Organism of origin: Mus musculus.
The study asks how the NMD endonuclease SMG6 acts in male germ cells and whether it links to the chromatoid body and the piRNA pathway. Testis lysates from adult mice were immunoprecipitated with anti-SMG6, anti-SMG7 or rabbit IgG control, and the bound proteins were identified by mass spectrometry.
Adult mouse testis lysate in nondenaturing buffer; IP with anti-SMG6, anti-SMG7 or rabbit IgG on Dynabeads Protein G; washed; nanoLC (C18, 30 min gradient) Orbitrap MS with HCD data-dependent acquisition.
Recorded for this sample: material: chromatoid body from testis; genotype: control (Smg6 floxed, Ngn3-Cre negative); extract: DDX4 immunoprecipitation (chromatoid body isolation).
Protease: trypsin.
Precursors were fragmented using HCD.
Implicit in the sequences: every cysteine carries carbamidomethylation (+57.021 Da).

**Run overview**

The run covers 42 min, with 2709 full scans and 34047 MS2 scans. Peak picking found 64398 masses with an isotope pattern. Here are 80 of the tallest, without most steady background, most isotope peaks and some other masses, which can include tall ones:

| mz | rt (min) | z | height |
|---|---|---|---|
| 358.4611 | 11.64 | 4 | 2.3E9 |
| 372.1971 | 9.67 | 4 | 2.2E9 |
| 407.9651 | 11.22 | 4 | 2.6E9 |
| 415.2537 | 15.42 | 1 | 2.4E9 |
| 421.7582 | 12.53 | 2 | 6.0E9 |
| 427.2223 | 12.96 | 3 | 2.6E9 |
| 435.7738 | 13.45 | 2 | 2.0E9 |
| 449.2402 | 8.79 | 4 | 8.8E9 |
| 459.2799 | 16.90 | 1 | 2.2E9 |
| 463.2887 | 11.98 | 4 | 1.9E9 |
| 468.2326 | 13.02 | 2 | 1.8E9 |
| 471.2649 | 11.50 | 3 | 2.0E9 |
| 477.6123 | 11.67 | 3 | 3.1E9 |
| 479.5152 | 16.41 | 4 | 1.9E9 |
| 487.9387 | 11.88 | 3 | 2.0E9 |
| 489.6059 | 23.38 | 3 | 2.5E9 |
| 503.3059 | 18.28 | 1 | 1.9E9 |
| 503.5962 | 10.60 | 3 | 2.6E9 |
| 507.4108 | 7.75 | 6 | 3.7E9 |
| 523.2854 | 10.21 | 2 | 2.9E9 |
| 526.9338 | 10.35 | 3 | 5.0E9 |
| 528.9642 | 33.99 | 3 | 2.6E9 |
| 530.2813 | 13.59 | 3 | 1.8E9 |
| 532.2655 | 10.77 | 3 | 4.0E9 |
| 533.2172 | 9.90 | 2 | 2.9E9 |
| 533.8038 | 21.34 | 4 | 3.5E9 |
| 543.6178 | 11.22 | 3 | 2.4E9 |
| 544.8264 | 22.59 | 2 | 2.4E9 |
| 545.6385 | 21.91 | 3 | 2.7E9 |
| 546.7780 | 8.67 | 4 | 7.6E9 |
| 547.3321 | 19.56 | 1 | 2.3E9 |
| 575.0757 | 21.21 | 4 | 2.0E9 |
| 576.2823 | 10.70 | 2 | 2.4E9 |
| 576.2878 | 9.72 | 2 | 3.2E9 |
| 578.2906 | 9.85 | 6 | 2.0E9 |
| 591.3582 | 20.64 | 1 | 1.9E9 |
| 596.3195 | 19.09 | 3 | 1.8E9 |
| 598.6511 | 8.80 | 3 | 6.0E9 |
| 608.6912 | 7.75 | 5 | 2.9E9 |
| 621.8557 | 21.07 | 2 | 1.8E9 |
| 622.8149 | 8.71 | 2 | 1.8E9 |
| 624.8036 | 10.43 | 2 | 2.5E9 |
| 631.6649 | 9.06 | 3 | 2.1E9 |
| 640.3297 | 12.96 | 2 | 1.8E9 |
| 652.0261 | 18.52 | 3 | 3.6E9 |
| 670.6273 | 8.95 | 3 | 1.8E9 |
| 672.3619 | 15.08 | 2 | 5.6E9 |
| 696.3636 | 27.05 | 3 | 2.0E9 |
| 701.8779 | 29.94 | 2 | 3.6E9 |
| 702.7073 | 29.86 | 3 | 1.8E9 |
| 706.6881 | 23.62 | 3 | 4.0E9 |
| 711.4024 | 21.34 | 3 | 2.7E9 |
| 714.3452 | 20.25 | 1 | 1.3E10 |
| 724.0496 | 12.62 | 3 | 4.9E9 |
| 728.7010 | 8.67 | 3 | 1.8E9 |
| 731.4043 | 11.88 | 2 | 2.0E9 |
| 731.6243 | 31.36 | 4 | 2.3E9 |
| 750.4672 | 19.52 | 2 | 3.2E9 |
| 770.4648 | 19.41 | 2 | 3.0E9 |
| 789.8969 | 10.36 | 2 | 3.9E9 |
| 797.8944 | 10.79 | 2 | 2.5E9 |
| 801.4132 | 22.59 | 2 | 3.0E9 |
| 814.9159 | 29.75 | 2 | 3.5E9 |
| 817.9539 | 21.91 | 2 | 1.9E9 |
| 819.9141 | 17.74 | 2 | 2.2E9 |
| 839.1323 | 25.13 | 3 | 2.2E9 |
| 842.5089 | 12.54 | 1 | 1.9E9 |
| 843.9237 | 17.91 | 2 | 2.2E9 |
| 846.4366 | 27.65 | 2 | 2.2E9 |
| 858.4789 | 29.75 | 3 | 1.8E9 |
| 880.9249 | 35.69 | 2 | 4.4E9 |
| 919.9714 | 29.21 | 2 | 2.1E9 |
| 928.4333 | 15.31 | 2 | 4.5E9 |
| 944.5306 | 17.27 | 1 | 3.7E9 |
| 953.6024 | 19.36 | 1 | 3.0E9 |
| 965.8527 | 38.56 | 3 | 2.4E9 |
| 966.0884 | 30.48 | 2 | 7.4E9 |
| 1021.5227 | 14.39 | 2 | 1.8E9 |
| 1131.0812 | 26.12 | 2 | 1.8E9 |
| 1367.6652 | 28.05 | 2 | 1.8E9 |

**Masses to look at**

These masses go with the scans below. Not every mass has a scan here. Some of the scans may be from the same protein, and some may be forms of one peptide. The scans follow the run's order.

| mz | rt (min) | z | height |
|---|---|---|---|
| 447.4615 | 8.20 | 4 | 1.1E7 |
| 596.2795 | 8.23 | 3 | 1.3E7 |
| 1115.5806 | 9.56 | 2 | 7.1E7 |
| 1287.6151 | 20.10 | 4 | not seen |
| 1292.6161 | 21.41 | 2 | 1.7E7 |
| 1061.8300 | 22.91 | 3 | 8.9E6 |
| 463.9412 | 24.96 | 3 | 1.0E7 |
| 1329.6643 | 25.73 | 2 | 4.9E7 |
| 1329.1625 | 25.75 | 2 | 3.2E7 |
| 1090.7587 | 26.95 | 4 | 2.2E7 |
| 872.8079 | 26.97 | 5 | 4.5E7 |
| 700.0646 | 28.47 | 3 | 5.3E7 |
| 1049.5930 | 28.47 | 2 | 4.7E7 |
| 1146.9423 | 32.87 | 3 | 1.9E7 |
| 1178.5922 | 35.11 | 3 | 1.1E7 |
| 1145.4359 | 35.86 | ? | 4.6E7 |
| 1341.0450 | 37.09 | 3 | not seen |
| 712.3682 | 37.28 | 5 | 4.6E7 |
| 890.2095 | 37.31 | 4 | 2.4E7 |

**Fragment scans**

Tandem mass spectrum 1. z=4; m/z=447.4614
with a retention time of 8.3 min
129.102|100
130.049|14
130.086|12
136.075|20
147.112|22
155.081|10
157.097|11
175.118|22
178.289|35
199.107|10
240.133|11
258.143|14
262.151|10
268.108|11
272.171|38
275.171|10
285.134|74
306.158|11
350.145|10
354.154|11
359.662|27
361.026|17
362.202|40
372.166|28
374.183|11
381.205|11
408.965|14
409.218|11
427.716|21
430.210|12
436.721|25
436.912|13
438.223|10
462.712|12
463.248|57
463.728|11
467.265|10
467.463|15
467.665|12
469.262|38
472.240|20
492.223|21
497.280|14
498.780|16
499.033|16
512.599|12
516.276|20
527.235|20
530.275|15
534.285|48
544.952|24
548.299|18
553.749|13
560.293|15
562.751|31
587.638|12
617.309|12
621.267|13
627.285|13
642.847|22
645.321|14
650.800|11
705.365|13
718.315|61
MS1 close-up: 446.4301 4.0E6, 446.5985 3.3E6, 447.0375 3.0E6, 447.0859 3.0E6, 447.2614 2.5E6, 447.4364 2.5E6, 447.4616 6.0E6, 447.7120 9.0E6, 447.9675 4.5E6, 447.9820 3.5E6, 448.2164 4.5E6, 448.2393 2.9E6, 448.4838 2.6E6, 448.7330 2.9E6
Candidate sequences:
  FHSPPDKDEAEATSQK - 99%
Source protein: DNA repair protein XRCC1 (Xrcc1, Q60596)
Interpreted peaks: 129.102 y1-H2O+, 130.086 y1-NH3+, 147.112 y1+, 258.143 y2-NH3+, 275.171 y2+, 285.134 b2+, 354.154 b3-H2O+, 362.202 y3+, 372.166 b3+, 462.712 b8++, 463.248 y4+, 516.276 y5-H2O+, 527.235 b9++, 534.285 y5+, 553.749 b10-H2O++, 562.751 b10++, 645.321 y6-H2O+, 650.800 y12-H2O++

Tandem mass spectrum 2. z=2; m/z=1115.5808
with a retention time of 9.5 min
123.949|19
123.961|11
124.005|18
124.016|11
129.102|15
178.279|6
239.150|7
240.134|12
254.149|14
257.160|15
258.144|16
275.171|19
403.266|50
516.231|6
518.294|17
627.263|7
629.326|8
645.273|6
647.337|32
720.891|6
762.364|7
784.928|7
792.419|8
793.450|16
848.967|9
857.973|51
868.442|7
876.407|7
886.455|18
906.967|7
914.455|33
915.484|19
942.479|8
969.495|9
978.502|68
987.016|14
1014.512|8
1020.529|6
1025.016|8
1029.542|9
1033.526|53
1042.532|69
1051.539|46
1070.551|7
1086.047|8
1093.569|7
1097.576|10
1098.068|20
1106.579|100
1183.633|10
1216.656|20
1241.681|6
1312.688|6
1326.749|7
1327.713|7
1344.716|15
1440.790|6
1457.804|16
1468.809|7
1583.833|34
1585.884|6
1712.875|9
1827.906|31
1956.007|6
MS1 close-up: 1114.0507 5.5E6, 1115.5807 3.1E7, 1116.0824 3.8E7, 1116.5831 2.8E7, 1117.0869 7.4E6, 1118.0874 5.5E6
Candidate sequences: no reliable match

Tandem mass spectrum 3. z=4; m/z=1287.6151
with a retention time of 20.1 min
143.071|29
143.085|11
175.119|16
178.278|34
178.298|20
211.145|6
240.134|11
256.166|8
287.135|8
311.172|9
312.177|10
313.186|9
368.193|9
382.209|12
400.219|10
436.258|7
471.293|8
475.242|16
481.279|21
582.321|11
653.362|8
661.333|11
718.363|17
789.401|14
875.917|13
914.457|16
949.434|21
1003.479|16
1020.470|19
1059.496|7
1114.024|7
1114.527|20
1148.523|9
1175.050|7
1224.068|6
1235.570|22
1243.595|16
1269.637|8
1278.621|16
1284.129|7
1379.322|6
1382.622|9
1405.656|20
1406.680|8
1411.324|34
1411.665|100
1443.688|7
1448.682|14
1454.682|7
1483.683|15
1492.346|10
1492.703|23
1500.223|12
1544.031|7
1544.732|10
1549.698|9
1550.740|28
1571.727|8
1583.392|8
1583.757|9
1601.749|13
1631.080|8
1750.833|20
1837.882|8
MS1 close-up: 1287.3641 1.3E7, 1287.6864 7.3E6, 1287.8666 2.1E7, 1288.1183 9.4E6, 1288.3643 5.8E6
Candidate sequences: no confident match

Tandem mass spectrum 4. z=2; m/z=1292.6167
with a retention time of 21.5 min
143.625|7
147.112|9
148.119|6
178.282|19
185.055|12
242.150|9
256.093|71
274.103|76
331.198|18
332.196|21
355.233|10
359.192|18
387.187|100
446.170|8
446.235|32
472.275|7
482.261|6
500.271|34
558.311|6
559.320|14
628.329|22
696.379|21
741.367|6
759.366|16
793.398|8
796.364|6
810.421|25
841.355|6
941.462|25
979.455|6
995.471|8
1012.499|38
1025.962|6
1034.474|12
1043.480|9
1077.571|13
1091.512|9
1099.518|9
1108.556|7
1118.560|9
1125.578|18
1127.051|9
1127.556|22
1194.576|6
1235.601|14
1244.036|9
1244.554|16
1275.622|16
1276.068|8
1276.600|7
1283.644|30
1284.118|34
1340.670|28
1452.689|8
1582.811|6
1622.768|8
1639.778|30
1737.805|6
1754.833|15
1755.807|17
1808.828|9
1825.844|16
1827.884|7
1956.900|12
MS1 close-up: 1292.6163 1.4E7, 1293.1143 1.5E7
Candidate sequences:
  DSALIQMADGNQSQLAMNHLNGQK - 99%
Source protein: Polypyrimidine tract-binding protein 2 (Ptbp2, Q91Z31)
Interpreted peaks: 147.112 y1+, 185.055 b2-H2O+, 242.150 int. IQ, 256.093 b3-H2O+, 274.103 b3+, 332.196 y3+, 355.233 int. LIQ, 359.192 a4+, 387.187 b4+, 446.170 int. QMAD, 446.235 y4+, 472.275 a5+, 482.261 b5-H2O+, 500.271 b5+, 559.320 y5+, 628.329 b6+, 696.379 y6+, 759.366 b7+, 793.398 y7-NH3+, 810.421 y7+, 941.462 y8+, 995.471 y9-NH3+, 1012.499 y9+, 1034.474 y19-NH3++, 1099.518 y20++, 1108.556 y10-NH3+, 1125.578 y10+, 1244.554 b12+, 1340.670 y12+, 1622.768 y15-NH3+, 1737.805 y16-NH3+, 1754.833 y16+, 1808.828 y17-NH3+, 1825.844 y17+, 1956.900 y18+

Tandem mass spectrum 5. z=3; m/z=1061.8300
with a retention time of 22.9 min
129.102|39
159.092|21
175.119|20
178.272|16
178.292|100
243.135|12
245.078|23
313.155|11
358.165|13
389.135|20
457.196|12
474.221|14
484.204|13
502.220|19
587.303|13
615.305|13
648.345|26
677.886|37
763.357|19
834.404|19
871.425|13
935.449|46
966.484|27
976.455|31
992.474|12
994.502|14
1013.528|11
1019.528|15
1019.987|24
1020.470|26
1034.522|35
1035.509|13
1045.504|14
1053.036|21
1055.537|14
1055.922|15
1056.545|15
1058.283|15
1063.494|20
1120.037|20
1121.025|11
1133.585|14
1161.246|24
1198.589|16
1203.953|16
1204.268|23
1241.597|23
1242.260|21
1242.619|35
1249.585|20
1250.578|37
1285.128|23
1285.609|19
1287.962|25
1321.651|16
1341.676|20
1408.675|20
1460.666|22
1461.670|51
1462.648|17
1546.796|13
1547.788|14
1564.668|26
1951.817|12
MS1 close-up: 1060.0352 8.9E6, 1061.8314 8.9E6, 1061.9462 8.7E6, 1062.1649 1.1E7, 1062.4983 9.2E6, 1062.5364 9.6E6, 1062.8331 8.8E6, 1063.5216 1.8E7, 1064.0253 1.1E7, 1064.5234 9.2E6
Candidate sequences:
  GSDELLSGSVLSSPNSNMSGMVVTAN[Deamidated]GNDSKK - 85%
Source protein: Polypyrimidine tract-binding protein 2 (Ptbp2, Q91Z31)
Interpreted peaks: 129.102 y1-H2O+, 358.165 int. DEL, 389.135 b4+, 474.221 a5+, 484.204 b5-H2O+, 502.220 b5+, 615.305 b6+, 648.345 y6+, 763.357 y7+, 834.404 y8+, 935.449 y9+, 976.455 y19++, 1019.987 y20++, 1034.522 y10+, 1063.494 y21++, 1120.037 y22++, 1133.585 y11+, 1241.597 y25++, 1285.128 y26++, 1321.651 y13+, 1341.676 y27++, 1408.675 y14+

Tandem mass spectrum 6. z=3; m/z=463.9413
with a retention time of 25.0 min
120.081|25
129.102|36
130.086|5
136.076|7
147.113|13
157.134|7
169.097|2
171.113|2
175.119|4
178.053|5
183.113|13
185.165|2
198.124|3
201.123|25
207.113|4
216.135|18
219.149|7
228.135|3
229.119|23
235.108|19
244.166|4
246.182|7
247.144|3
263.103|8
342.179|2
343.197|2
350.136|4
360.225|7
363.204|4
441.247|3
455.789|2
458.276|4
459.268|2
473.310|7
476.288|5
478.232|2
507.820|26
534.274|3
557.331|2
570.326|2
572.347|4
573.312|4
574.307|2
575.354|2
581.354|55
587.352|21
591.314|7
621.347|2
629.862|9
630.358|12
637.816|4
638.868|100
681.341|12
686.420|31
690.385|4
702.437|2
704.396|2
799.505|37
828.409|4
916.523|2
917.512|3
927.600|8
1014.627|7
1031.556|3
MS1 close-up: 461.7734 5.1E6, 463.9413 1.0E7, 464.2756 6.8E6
Candidate sequences:
  IDFSKLVNLNVK - 99%
Source protein: Polypyrimidine tract-binding protein 2 (Ptbp2, Q91Z31)
Interpreted peaks: 120.081 immonium F, 129.102 y1-H2O+, 130.086 y1-NH3+, 147.113 y1+, 198.124 int. SK-H2O, 201.123 a2+, 207.113 int. FS-CO, 216.135 int. SK, 228.135 int. NL, 229.119 b2+, 235.108 int. FS, 246.182 y2+, 263.103 int. DF, 342.179 int. NLN, 343.197 y3-NH3+, 350.136 int. DFS, 360.225 y3+, 363.204 int. FSK, 441.247 int. VNLN, 455.789 y8-NH3++, 473.310 y4+, 476.288 int. FSKL, 478.232 int. DFSK, 507.820 y9++, 570.326 y5-NH3+, 572.347 y10-H2O++, 581.354 y10++, 587.352 y5+, 591.314 b5+, 629.862 y11-H2O++, 630.358 y11-NH3++, 638.868 y11++, 686.420 y6+, 704.396 b6+, 799.505 y7+, 917.512 b8+, 927.600 y8+, 1014.627 y9+

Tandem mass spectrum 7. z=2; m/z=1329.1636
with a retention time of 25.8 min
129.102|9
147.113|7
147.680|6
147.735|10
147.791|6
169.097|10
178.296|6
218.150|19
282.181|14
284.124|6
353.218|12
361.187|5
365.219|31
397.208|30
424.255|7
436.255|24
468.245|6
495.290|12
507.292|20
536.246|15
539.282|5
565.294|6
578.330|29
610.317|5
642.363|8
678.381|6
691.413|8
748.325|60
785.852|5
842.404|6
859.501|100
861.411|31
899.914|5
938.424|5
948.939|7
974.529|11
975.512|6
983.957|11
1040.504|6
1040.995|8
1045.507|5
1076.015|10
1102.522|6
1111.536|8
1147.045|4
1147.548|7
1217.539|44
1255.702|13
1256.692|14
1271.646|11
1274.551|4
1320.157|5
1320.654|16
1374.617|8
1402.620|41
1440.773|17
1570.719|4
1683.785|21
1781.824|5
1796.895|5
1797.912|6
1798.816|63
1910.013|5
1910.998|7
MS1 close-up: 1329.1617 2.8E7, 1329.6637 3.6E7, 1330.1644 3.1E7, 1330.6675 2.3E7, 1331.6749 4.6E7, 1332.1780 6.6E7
Candidate sequences:
  DYTRPDLPSGDGQPALDPAIAAAFAK - 99%
Source protein: Polypyrimidine tract-binding protein 2 (Ptbp2, Q91Z31)
Interpreted peaks: 129.102 y1-H2O+, 147.113 y1+, 169.097 int. PA, 218.150 y2+, 282.181 int. PAL, 284.124 int. DPA, 353.218 int. PAIA, 361.187 int. AAAF, 365.219 y3+, 397.208 int. PALD, 424.255 int. PAIAA, 436.255 y4+, 495.290 int. PAIAAA, 507.292 y5+, 536.246 b4+, 565.294 int. PALDPA, 578.330 y6+, 691.413 y7+, 748.325 b6+, 785.852 b15++, 842.404 b16++, 859.501 y9+, 861.411 b7+, 899.914 b17++, 974.529 y10+, 983.957 b19++, 1040.504 b20++, 1045.507 b9+, 1076.015 b21++, 1102.522 b10+, 1111.536 b22++, 1147.045 b23++, 1147.548 b23++ iso1, 1217.539 b11+, 1255.702 y13+, 1271.646 y25++, 1274.551 b12+, 1320.157 precursor-H2O++, 1320.654 precursor-NH3++, 1374.617 a13+, 1402.620 b13+, 1440.773 y15+, 1570.719 b15+, 1683.785 b16+, 1796.895 y19+, 1797.912 y19+ iso1, 1798.816 b17+, 1910.013 y20+

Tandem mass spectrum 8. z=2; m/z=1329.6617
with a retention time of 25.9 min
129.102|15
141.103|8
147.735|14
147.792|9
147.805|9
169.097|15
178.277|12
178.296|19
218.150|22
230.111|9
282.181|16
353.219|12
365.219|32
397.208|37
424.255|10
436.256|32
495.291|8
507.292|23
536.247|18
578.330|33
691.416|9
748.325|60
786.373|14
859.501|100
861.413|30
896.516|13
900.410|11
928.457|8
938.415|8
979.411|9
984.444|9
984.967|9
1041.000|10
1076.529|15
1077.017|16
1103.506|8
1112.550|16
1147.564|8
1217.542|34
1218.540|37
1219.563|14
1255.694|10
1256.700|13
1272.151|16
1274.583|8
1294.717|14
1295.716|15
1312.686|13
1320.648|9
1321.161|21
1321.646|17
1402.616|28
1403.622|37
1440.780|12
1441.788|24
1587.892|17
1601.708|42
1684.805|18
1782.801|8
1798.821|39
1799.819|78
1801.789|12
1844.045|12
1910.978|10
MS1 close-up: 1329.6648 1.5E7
Relative to scan 7, this peptide measures about 1.00 Da heavier. The peaks in common include that scan's y2+, y3+, y4+, y5+, y6+, y7+, y9+ and y13+. Moved by the same mass, divided by the ion's charge: scan 7's b13+ to 1403.622, b16+ to 1684.805, b17+ to 1799.819, b17++ to 900.410, b19++ to 984.444.
Candidate sequences:
  DYTRPDLPSGDGQ[Deamidated]PALDPAIAAAFAK - 60%
Source protein: Polypyrimidine tract-binding protein 2 (Ptbp2, Q91Z31), if the peptide is right
Interpreted peaks: 129.102 y1-H2O+, 141.103 int. PA-CO, 169.097 int. PA, 218.150 y2+, 282.181 int. PAL, 353.219 int. PAIA, 365.219 y3+, 397.208 int. PALD, 424.255 int. PAIAA, 436.256 y4+, 495.291 int. PAIAAA, 507.292 y5+, 536.247 b4+, 578.330 y6+, 691.416 y7+, 748.325 b6+, 859.501 y9+, 861.413 b7+, 900.410 b17++, 984.444 b19++, 1041.000 b20++, 1076.529 b21++, 1103.506 b22-NH3++, 1147.564 b23++, 1217.542 b11+, 1218.540 b11+ iso1, 1255.694 y13+, 1256.700 y13+ iso1, 1272.151 y25++, 1274.583 b12+, 1320.648 precursor-H2O++, 1321.161 precursor-NH3++, 1403.622 b13+, 1441.788 y15+, 1684.805 b16+, 1782.801 b17-NH3+, 1799.819 b17+, 1910.978 y20+

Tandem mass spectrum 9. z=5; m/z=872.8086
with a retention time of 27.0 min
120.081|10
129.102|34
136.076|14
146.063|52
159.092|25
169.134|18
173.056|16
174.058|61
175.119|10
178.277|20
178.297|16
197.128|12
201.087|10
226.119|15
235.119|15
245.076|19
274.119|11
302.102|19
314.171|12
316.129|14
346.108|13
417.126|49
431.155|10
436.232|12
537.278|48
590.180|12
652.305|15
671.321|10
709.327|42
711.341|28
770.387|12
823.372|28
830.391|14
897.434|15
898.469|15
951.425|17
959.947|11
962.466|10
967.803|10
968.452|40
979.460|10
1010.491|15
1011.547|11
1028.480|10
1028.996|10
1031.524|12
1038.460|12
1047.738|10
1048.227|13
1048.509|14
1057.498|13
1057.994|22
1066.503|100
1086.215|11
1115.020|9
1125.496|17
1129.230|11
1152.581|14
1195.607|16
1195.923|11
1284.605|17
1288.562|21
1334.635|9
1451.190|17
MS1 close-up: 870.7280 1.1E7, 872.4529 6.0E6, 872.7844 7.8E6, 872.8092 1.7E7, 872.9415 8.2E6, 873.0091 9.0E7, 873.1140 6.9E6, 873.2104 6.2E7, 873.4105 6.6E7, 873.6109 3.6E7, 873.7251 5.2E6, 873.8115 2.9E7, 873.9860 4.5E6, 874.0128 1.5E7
Candidate sequences:
  [Acetyl]-MGDEDWEAEILKPHVSSYVPVFEKDKYSSGANGDTFNR - 99%
Source protein: ATP-dependent RNA helicase DDX4 (Ddx4, Q61496)
Interpreted peaks: 120.081 immonium F, 136.076 immonium Y, 146.063 a1+, 159.092 immonium W, 169.134 int. VP-CO, 173.056 int. GD, 174.058 b1+, 175.119 y1+, 197.128 int. VP, 201.087 int. EA, 235.119 int. PH, 245.076 int. DE, 314.171 int. AEI, 316.129 int. WE, 346.108 b3+, 417.126 int. GDED, 431.155 int. EDW, 436.232 y3+, 537.278 y4+, 590.180 b5+, 652.305 y5+, 709.327 y6+, 711.341 y19+++, 823.372 y7+, 830.391 y15++, 951.425 y9+, 959.947 y17-NH3++, 967.803 y26+++, 968.452 y17++, 1010.491 y27+++, 1038.460 y10+, 1057.498 y19-H2O++, 1057.994 y19-NH3++, 1066.503 y19++, 1115.020 b19++, 1125.496 y11+, 1152.581 y31+++, 1195.607 y32+++, 1284.605 y23++, 1288.562 y12+, 1451.190 y26++

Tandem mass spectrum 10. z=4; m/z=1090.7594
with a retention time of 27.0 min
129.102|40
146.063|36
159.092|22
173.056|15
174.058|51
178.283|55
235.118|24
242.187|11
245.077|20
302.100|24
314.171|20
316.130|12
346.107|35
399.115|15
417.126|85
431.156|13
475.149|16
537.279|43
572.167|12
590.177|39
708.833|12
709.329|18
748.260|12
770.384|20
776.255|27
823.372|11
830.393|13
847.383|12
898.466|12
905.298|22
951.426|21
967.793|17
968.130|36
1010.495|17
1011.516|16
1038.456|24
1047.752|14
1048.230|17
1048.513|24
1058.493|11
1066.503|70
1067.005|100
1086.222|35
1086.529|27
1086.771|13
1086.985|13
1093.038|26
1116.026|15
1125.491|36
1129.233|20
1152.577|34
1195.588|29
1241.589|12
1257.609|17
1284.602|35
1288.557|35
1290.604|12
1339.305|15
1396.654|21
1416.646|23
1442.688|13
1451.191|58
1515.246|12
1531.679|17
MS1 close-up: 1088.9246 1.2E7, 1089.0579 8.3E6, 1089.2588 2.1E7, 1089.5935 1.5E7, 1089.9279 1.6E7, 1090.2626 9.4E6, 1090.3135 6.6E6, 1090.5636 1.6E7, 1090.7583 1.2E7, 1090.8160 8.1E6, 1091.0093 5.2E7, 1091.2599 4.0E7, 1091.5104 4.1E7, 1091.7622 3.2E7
The same neutral mass as scan 9, at another charge and at about the same time. The peaks in common include scan 9's y15++, y19++, y23++, y26++, y26+++, y27+++, y31+++ and y32+++.
Candidate sequences:
  [Acetyl]-MGDEDWEAEILKPHVSSYVPVFEKDKYSSGANGDTFNR - 99%
Source protein: ATP-dependent RNA helicase DDX4 (Ddx4, Q61496)
Interpreted peaks: 146.063 a1+, 159.092 immonium W, 173.056 int. GD, 174.058 b1+, 235.118 int. PH, 242.187 int. LK, 245.077 int. DE, 302.100 int. GDE, 314.171 int. AEI, 316.130 int. WE, 346.107 b3+, 417.126 int. GDED, 431.156 int. EDW, 475.149 b4+, 537.279 y4+, 572.167 b5-H2O+, 590.177 b5+, 708.833 y13++, 709.329 y6+, 748.260 a6+, 776.255 b6+, 823.372 y7+, 830.393 y15++, 847.383 b14++, 905.298 b7+, 951.426 y9+, 967.793 y26+++, 968.130 y26+++ iso1, 1010.495 y27+++, 1038.456 y10+, 1066.503 y19++, 1067.005 y19++ iso1, 1116.026 y20++, 1125.491 y11+, 1152.577 y31+++, 1195.588 y32+++, 1257.609 y33+++, 1284.602 y23++, 1288.557 y12+, 1416.646 y13+, 1442.688 y26-NH3++, 1451.191 y26++, 1515.246 y27++, 1531.679 y14+

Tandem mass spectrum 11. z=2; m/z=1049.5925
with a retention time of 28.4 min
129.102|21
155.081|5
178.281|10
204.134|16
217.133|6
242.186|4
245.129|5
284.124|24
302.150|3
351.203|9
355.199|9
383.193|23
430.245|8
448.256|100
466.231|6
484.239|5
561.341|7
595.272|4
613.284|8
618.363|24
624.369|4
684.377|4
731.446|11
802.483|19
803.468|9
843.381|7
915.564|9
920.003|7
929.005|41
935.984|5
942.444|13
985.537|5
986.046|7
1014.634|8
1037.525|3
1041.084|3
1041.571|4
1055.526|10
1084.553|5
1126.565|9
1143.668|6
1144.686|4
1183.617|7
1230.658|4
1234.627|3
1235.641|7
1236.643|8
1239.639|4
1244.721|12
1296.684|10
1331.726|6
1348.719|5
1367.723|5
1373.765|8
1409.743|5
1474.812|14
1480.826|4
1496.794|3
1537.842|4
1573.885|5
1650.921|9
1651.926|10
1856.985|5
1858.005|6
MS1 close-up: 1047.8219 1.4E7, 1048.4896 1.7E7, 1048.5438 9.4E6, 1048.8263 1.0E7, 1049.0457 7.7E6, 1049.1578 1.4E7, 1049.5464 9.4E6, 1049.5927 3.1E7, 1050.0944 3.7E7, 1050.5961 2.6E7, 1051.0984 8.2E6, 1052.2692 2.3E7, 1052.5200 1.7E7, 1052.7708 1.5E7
Candidate sequences:
  KLPGEVTETEVIALGLPFGK - 99%
Source protein: Polypyrimidine tract-binding protein 2 (Ptbp2, Q91Z31)
Interpreted peaks: 129.102 y1-H2O+, 155.081 int. PG, 204.134 y2+, 217.133 int. PF-CO, 242.186 b2+, 245.129 int. PF, 284.124 int. PGE, 302.150 int. PFG, 351.203 y3+, 383.193 int. PGEV, 430.245 y4-H2O+, 448.256 y4+, 484.239 int. PGEVT, 561.341 y5+, 613.284 int. PGEVTE, 618.363 y6+, 624.369 b6+, 684.377 b13++, 731.446 y7+, 802.483 y8+, 915.564 y9+, 920.003 y18-H2O++, 929.005 y18++, 985.537 y19++, 986.046 y19++ iso1, 1014.634 y10+, 1041.084 precursor-NH3++, 1084.553 b10+, 1143.668 y11+, 1183.617 b11+, 1244.721 y12+, 1296.684 b12+, 1367.723 b13+, 1373.765 y13+, 1474.812 y14+, 1480.826 b14+, 1537.842 b15+, 1573.885 y15+, 1650.921 b16+, 1651.926 b16+ iso1, 1856.985 y18+

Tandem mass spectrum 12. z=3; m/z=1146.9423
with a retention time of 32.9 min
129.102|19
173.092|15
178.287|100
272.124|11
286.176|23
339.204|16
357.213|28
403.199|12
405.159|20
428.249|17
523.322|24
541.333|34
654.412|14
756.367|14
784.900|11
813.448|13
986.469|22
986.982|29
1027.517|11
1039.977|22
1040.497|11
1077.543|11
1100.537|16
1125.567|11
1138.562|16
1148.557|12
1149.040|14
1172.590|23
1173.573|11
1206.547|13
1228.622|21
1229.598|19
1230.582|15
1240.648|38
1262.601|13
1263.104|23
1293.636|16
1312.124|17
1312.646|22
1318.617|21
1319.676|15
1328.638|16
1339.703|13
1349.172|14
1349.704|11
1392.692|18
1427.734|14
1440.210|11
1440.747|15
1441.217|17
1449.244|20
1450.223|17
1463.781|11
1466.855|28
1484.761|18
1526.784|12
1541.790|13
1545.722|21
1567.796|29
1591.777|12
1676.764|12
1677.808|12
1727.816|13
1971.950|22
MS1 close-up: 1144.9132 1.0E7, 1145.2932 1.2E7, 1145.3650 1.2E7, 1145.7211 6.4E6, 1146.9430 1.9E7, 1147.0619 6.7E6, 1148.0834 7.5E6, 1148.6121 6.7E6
Candidate sequences:
  TALALAIAQELGSKVPFCPMVGSEVYSTEIKK as its M+1 isotope - 90%
Source protein: RuvB-like 1 (Ruvbl1, P60122)
Interpreted peaks: 129.102 y1-H2O+, 173.092 b2+, 286.176 b3+, 339.204 b4-H2O+, 357.213 b4+, 405.159 int. PFC, 523.322 b6-H2O+, 541.333 b6+, 654.412 b7+, 986.469 y17++, 1027.517 y18-NH3++, 1228.622 y22++, 1240.648 y11+, 1339.703 y12+, 1392.692 y25++, 1440.210 y26-H2O++, 1440.747 y26-NH3++, 1449.244 y26++, 1466.855 b15+, 1484.761 y27++, 1567.796 y14+, 1727.816 y15+, 1971.950 y17+

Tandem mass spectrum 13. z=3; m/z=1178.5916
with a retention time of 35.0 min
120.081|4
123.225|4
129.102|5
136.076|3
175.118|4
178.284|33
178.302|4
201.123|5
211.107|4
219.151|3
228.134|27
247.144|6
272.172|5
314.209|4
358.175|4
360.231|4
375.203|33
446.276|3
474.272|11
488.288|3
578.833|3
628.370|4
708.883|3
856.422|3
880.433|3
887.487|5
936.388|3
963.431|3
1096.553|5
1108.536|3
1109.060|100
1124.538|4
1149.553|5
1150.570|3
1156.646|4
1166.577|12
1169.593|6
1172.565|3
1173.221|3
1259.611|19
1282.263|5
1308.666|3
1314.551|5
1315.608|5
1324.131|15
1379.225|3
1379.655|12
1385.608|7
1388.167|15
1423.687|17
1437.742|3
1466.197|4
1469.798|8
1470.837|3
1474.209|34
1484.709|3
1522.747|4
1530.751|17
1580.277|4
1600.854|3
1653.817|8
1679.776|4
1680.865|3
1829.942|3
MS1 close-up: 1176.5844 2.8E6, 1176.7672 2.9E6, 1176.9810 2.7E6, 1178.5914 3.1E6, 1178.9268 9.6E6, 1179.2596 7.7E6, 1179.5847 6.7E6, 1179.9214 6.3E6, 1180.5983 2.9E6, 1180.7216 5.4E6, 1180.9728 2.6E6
Candidate sequences:
  VQFVITAQEWDPNFEEALMENPSLAFVRPR - 99%
Source protein: DNA repair protein XRCC1 (Xrcc1, Q60596)
Interpreted peaks: 120.081 immonium F, 175.118 y1+, 201.123 int. SL, 211.107 b2-NH3+, 219.151 int. FV-CO, 228.134 b2+, 247.144 int. FV, 272.172 y2+, 314.209 int. VIT, 358.175 b3-NH3+, 360.231 int. FVI, 375.203 b3+, 446.276 a4+, 474.272 b4+, 488.288 int. QFVI, 578.833 y10++, 708.883 y12++, 1109.060 y19++, 1156.646 y10+, 1166.577 y20++, 1259.611 y21++, 1315.608 y22-NH3++, 1324.131 y22++, 1379.655 y23-NH3++, 1388.167 y23++, 1423.687 y24++, 1474.209 y25++, 1530.751 y26++, 1580.277 y27++, 1600.854 y14+, 1653.817 y28++

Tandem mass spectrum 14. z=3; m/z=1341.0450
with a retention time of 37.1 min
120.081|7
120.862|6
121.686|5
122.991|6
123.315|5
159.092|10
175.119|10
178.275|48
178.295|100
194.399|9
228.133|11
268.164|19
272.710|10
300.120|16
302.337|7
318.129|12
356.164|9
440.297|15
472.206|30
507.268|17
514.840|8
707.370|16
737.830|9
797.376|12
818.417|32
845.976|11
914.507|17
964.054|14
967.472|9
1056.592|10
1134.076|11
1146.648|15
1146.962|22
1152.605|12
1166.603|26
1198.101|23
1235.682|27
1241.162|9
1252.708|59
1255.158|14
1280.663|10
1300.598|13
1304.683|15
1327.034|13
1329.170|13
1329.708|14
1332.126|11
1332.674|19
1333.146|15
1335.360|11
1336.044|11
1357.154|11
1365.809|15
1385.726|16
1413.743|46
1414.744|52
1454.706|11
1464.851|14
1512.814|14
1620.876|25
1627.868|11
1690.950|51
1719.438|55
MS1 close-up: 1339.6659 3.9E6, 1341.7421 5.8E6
Candidate sequences: not identified

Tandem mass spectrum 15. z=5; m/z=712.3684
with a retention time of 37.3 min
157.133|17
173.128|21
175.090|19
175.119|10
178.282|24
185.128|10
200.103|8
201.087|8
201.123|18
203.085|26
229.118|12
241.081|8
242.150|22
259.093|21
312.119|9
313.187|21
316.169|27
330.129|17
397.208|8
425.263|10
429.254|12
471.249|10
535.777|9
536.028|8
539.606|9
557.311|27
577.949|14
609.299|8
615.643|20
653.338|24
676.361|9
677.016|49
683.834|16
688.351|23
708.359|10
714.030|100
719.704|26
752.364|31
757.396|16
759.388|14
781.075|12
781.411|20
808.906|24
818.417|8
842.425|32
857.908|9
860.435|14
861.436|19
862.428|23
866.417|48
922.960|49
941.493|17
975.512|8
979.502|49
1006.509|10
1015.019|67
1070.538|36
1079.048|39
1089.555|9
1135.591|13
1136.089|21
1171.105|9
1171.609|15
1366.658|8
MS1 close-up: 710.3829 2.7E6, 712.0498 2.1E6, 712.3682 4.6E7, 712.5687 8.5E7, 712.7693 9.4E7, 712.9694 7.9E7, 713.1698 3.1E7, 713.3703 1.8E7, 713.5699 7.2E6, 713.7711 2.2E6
Candidate sequences:
  MALLQMATVEEAIQALIDLHNYNLGENHHLR - 99%
Source protein: Polypyrimidine tract-binding protein 2 (Ptbp2, Q91Z31)
Interpreted peaks: 157.133 int. AL-CO, 173.128 int. TV-CO, 175.090 a2+, 175.119 y1+, 185.128 int. AL, 200.103 int. QA, 201.087 int. EA, 201.123 int. TV, 203.085 b2+, 229.118 int. VE, 241.081 int. EE-H2O, 242.150 int. LQ, 259.093 int. EE, 312.119 int. EEA-H2O, 313.187 int. AIQ, 316.169 b3+, 330.129 int. EEA, 425.263 y3+, 429.254 b4+, 539.606 y13+++, 557.311 b5+, 577.949 y14+++, 615.643 y15+++, 653.338 y16+++, 676.361 y5+, 677.016 y17+++, 683.834 y11++, 688.351 b6+, 719.704 y18+++, 752.364 y12++, 757.396 y19+++, 759.388 b7+, 781.075 y20+++, 781.411 y20+++ iso1, 808.906 y13++, 842.425 b8-H2O+, 857.908 y14-NH3++, 860.435 b8+, 862.428 y7+, 866.417 y14++, 922.960 y15++, 941.493 b9-H2O+, 975.512 y8+, 979.502 y16++, 1006.509 y17-NH3++, 1015.019 y17++, 1070.538 b10-H2O+, 1079.048 y18++, 1089.555 y9+, 1135.591 y19++, 1136.089 y19++ iso1, 1171.105 y20++, 1171.609 y20++ iso1, 1366.658 y11+

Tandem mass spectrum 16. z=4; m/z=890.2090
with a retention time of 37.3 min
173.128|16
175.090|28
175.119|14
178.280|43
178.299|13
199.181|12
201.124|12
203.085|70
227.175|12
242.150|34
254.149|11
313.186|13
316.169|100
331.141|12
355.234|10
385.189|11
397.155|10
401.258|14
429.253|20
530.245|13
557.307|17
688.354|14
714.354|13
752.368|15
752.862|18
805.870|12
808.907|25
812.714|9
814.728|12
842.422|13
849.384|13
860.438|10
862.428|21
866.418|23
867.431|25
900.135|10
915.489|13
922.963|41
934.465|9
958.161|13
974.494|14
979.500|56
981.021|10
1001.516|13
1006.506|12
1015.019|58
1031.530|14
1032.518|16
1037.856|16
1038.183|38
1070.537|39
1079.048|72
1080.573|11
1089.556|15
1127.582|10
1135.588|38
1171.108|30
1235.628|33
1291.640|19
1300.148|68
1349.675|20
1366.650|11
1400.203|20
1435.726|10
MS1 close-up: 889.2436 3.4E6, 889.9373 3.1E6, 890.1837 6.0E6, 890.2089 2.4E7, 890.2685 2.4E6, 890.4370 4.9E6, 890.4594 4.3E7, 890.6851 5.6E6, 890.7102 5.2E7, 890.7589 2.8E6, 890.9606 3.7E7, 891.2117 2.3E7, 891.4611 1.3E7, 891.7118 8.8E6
The same neutral mass as scan 15, in a different charge state and at about the same time. The peaks in common include that scan's y13++, y14++, y15++, y16++, y17++, y18++, y19++ and y20++.
Candidate sequences:
  MALLQMATVEEAIQALIDLHNYNLGENHHLR - 99%
Source protein: Polypyrimidine tract-binding protein 2 (Ptbp2, Q91Z31)
Interpreted peaks: 173.128 int. TV-CO, 175.090 a2+, 175.119 y1+, 199.181 int. LL-CO, 201.124 int. TV, 203.085 b2+, 227.175 int. LL, 242.150 int. LQ, 313.186 int. AIQ, 316.169 b3+, 331.141 int. QMA, 355.234 int. LLQ, 401.258 a4+, 429.253 b4+, 557.307 b5+, 688.354 b6+, 752.368 y12++, 808.907 y13++, 842.422 b8-H2O+, 860.438 b8+, 862.428 y7+, 866.418 y14++, 900.135 y23+++, 922.963 y15++, 979.500 y16++, 1006.506 y17-NH3++, 1015.019 y17++, 1070.537 b10-H2O+, 1079.048 y18++, 1089.556 y9+, 1135.588 y19++, 1171.108 y20++, 1235.628 y21++, 1291.640 y22-NH3++, 1300.148 y22++, 1349.675 y23++, 1366.650 y11+, 1400.203 y24++, 1435.726 y25++

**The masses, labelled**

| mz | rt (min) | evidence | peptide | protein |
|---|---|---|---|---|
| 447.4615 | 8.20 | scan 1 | FHSPPDKDEAEATSQK | Xrcc1 |
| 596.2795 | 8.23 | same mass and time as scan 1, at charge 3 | FHSPPDKDEAEATSQK | Xrcc1 |
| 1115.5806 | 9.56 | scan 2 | unassigned | - |
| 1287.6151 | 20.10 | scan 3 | unassigned | - |
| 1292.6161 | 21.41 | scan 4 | DSALIQMADGNQSQLAMNHLNGQK | Ptbp2 |
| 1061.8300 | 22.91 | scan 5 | GSDELLSGSVLSSPNSNMSGMVVTAN[Deamidated]GNDSKK | Ptbp2 |
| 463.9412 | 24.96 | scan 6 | IDFSKLVNLNVK | Ptbp2 |
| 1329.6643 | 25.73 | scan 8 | DYTRPDLPSGDGQ[Deamidated]PALDPAIAAAFAK (uncertain) | Ptbp2, if the peptide is right |
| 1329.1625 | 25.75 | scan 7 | DYTRPDLPSGDGQPALDPAIAAAFAK | Ptbp2 |
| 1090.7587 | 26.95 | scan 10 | [Acetyl]-MGDEDWEAEILKPHVSSYVPVFEKDKYSSGANGDTFNR | Ddx4 |
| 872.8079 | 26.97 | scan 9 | [Acetyl]-MGDEDWEAEILKPHVSSYVPVFEKDKYSSGANGDTFNR | Ddx4 |
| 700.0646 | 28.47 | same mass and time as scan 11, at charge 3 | KLPGEVTETEVIALGLPFGK | Ptbp2 |
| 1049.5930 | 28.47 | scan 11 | KLPGEVTETEVIALGLPFGK | Ptbp2 |
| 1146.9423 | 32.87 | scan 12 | TALALAIAQELGSKVPFCPMVGSEVYSTEIKK as its M+1 isotope | Ruvbl1 |
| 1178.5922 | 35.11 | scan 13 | VQFVITAQEWDPNFEEALMENPSLAFVRPR | Xrcc1 |
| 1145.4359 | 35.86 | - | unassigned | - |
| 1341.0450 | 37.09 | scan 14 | unassigned | - |
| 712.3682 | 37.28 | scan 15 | MALLQMATVEEAIQALIDLHNYNLGENHHLR | Ptbp2 |
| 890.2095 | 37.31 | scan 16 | MALLQMATVEEAIQALIDLHNYNLGENHHLR | Ptbp2 |

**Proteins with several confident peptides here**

- Scans 1 and 13: 2 peptides of DNA repair protein XRCC1 (Xrcc1, Q60596). These scans cover residues 151-166 and 579-608 of its 631 residues.
- Scans 4, 5, 6, 7, 11, 15 and 16: 6 peptides of Polypyrimidine tract-binding protein 2 (Ptbp2, Q91Z31). These scans cover residues 15-46, 65-84, 252-263, 271-296, 376-399 and 493-523 of its 531 residues. Scan 8 may belong here too.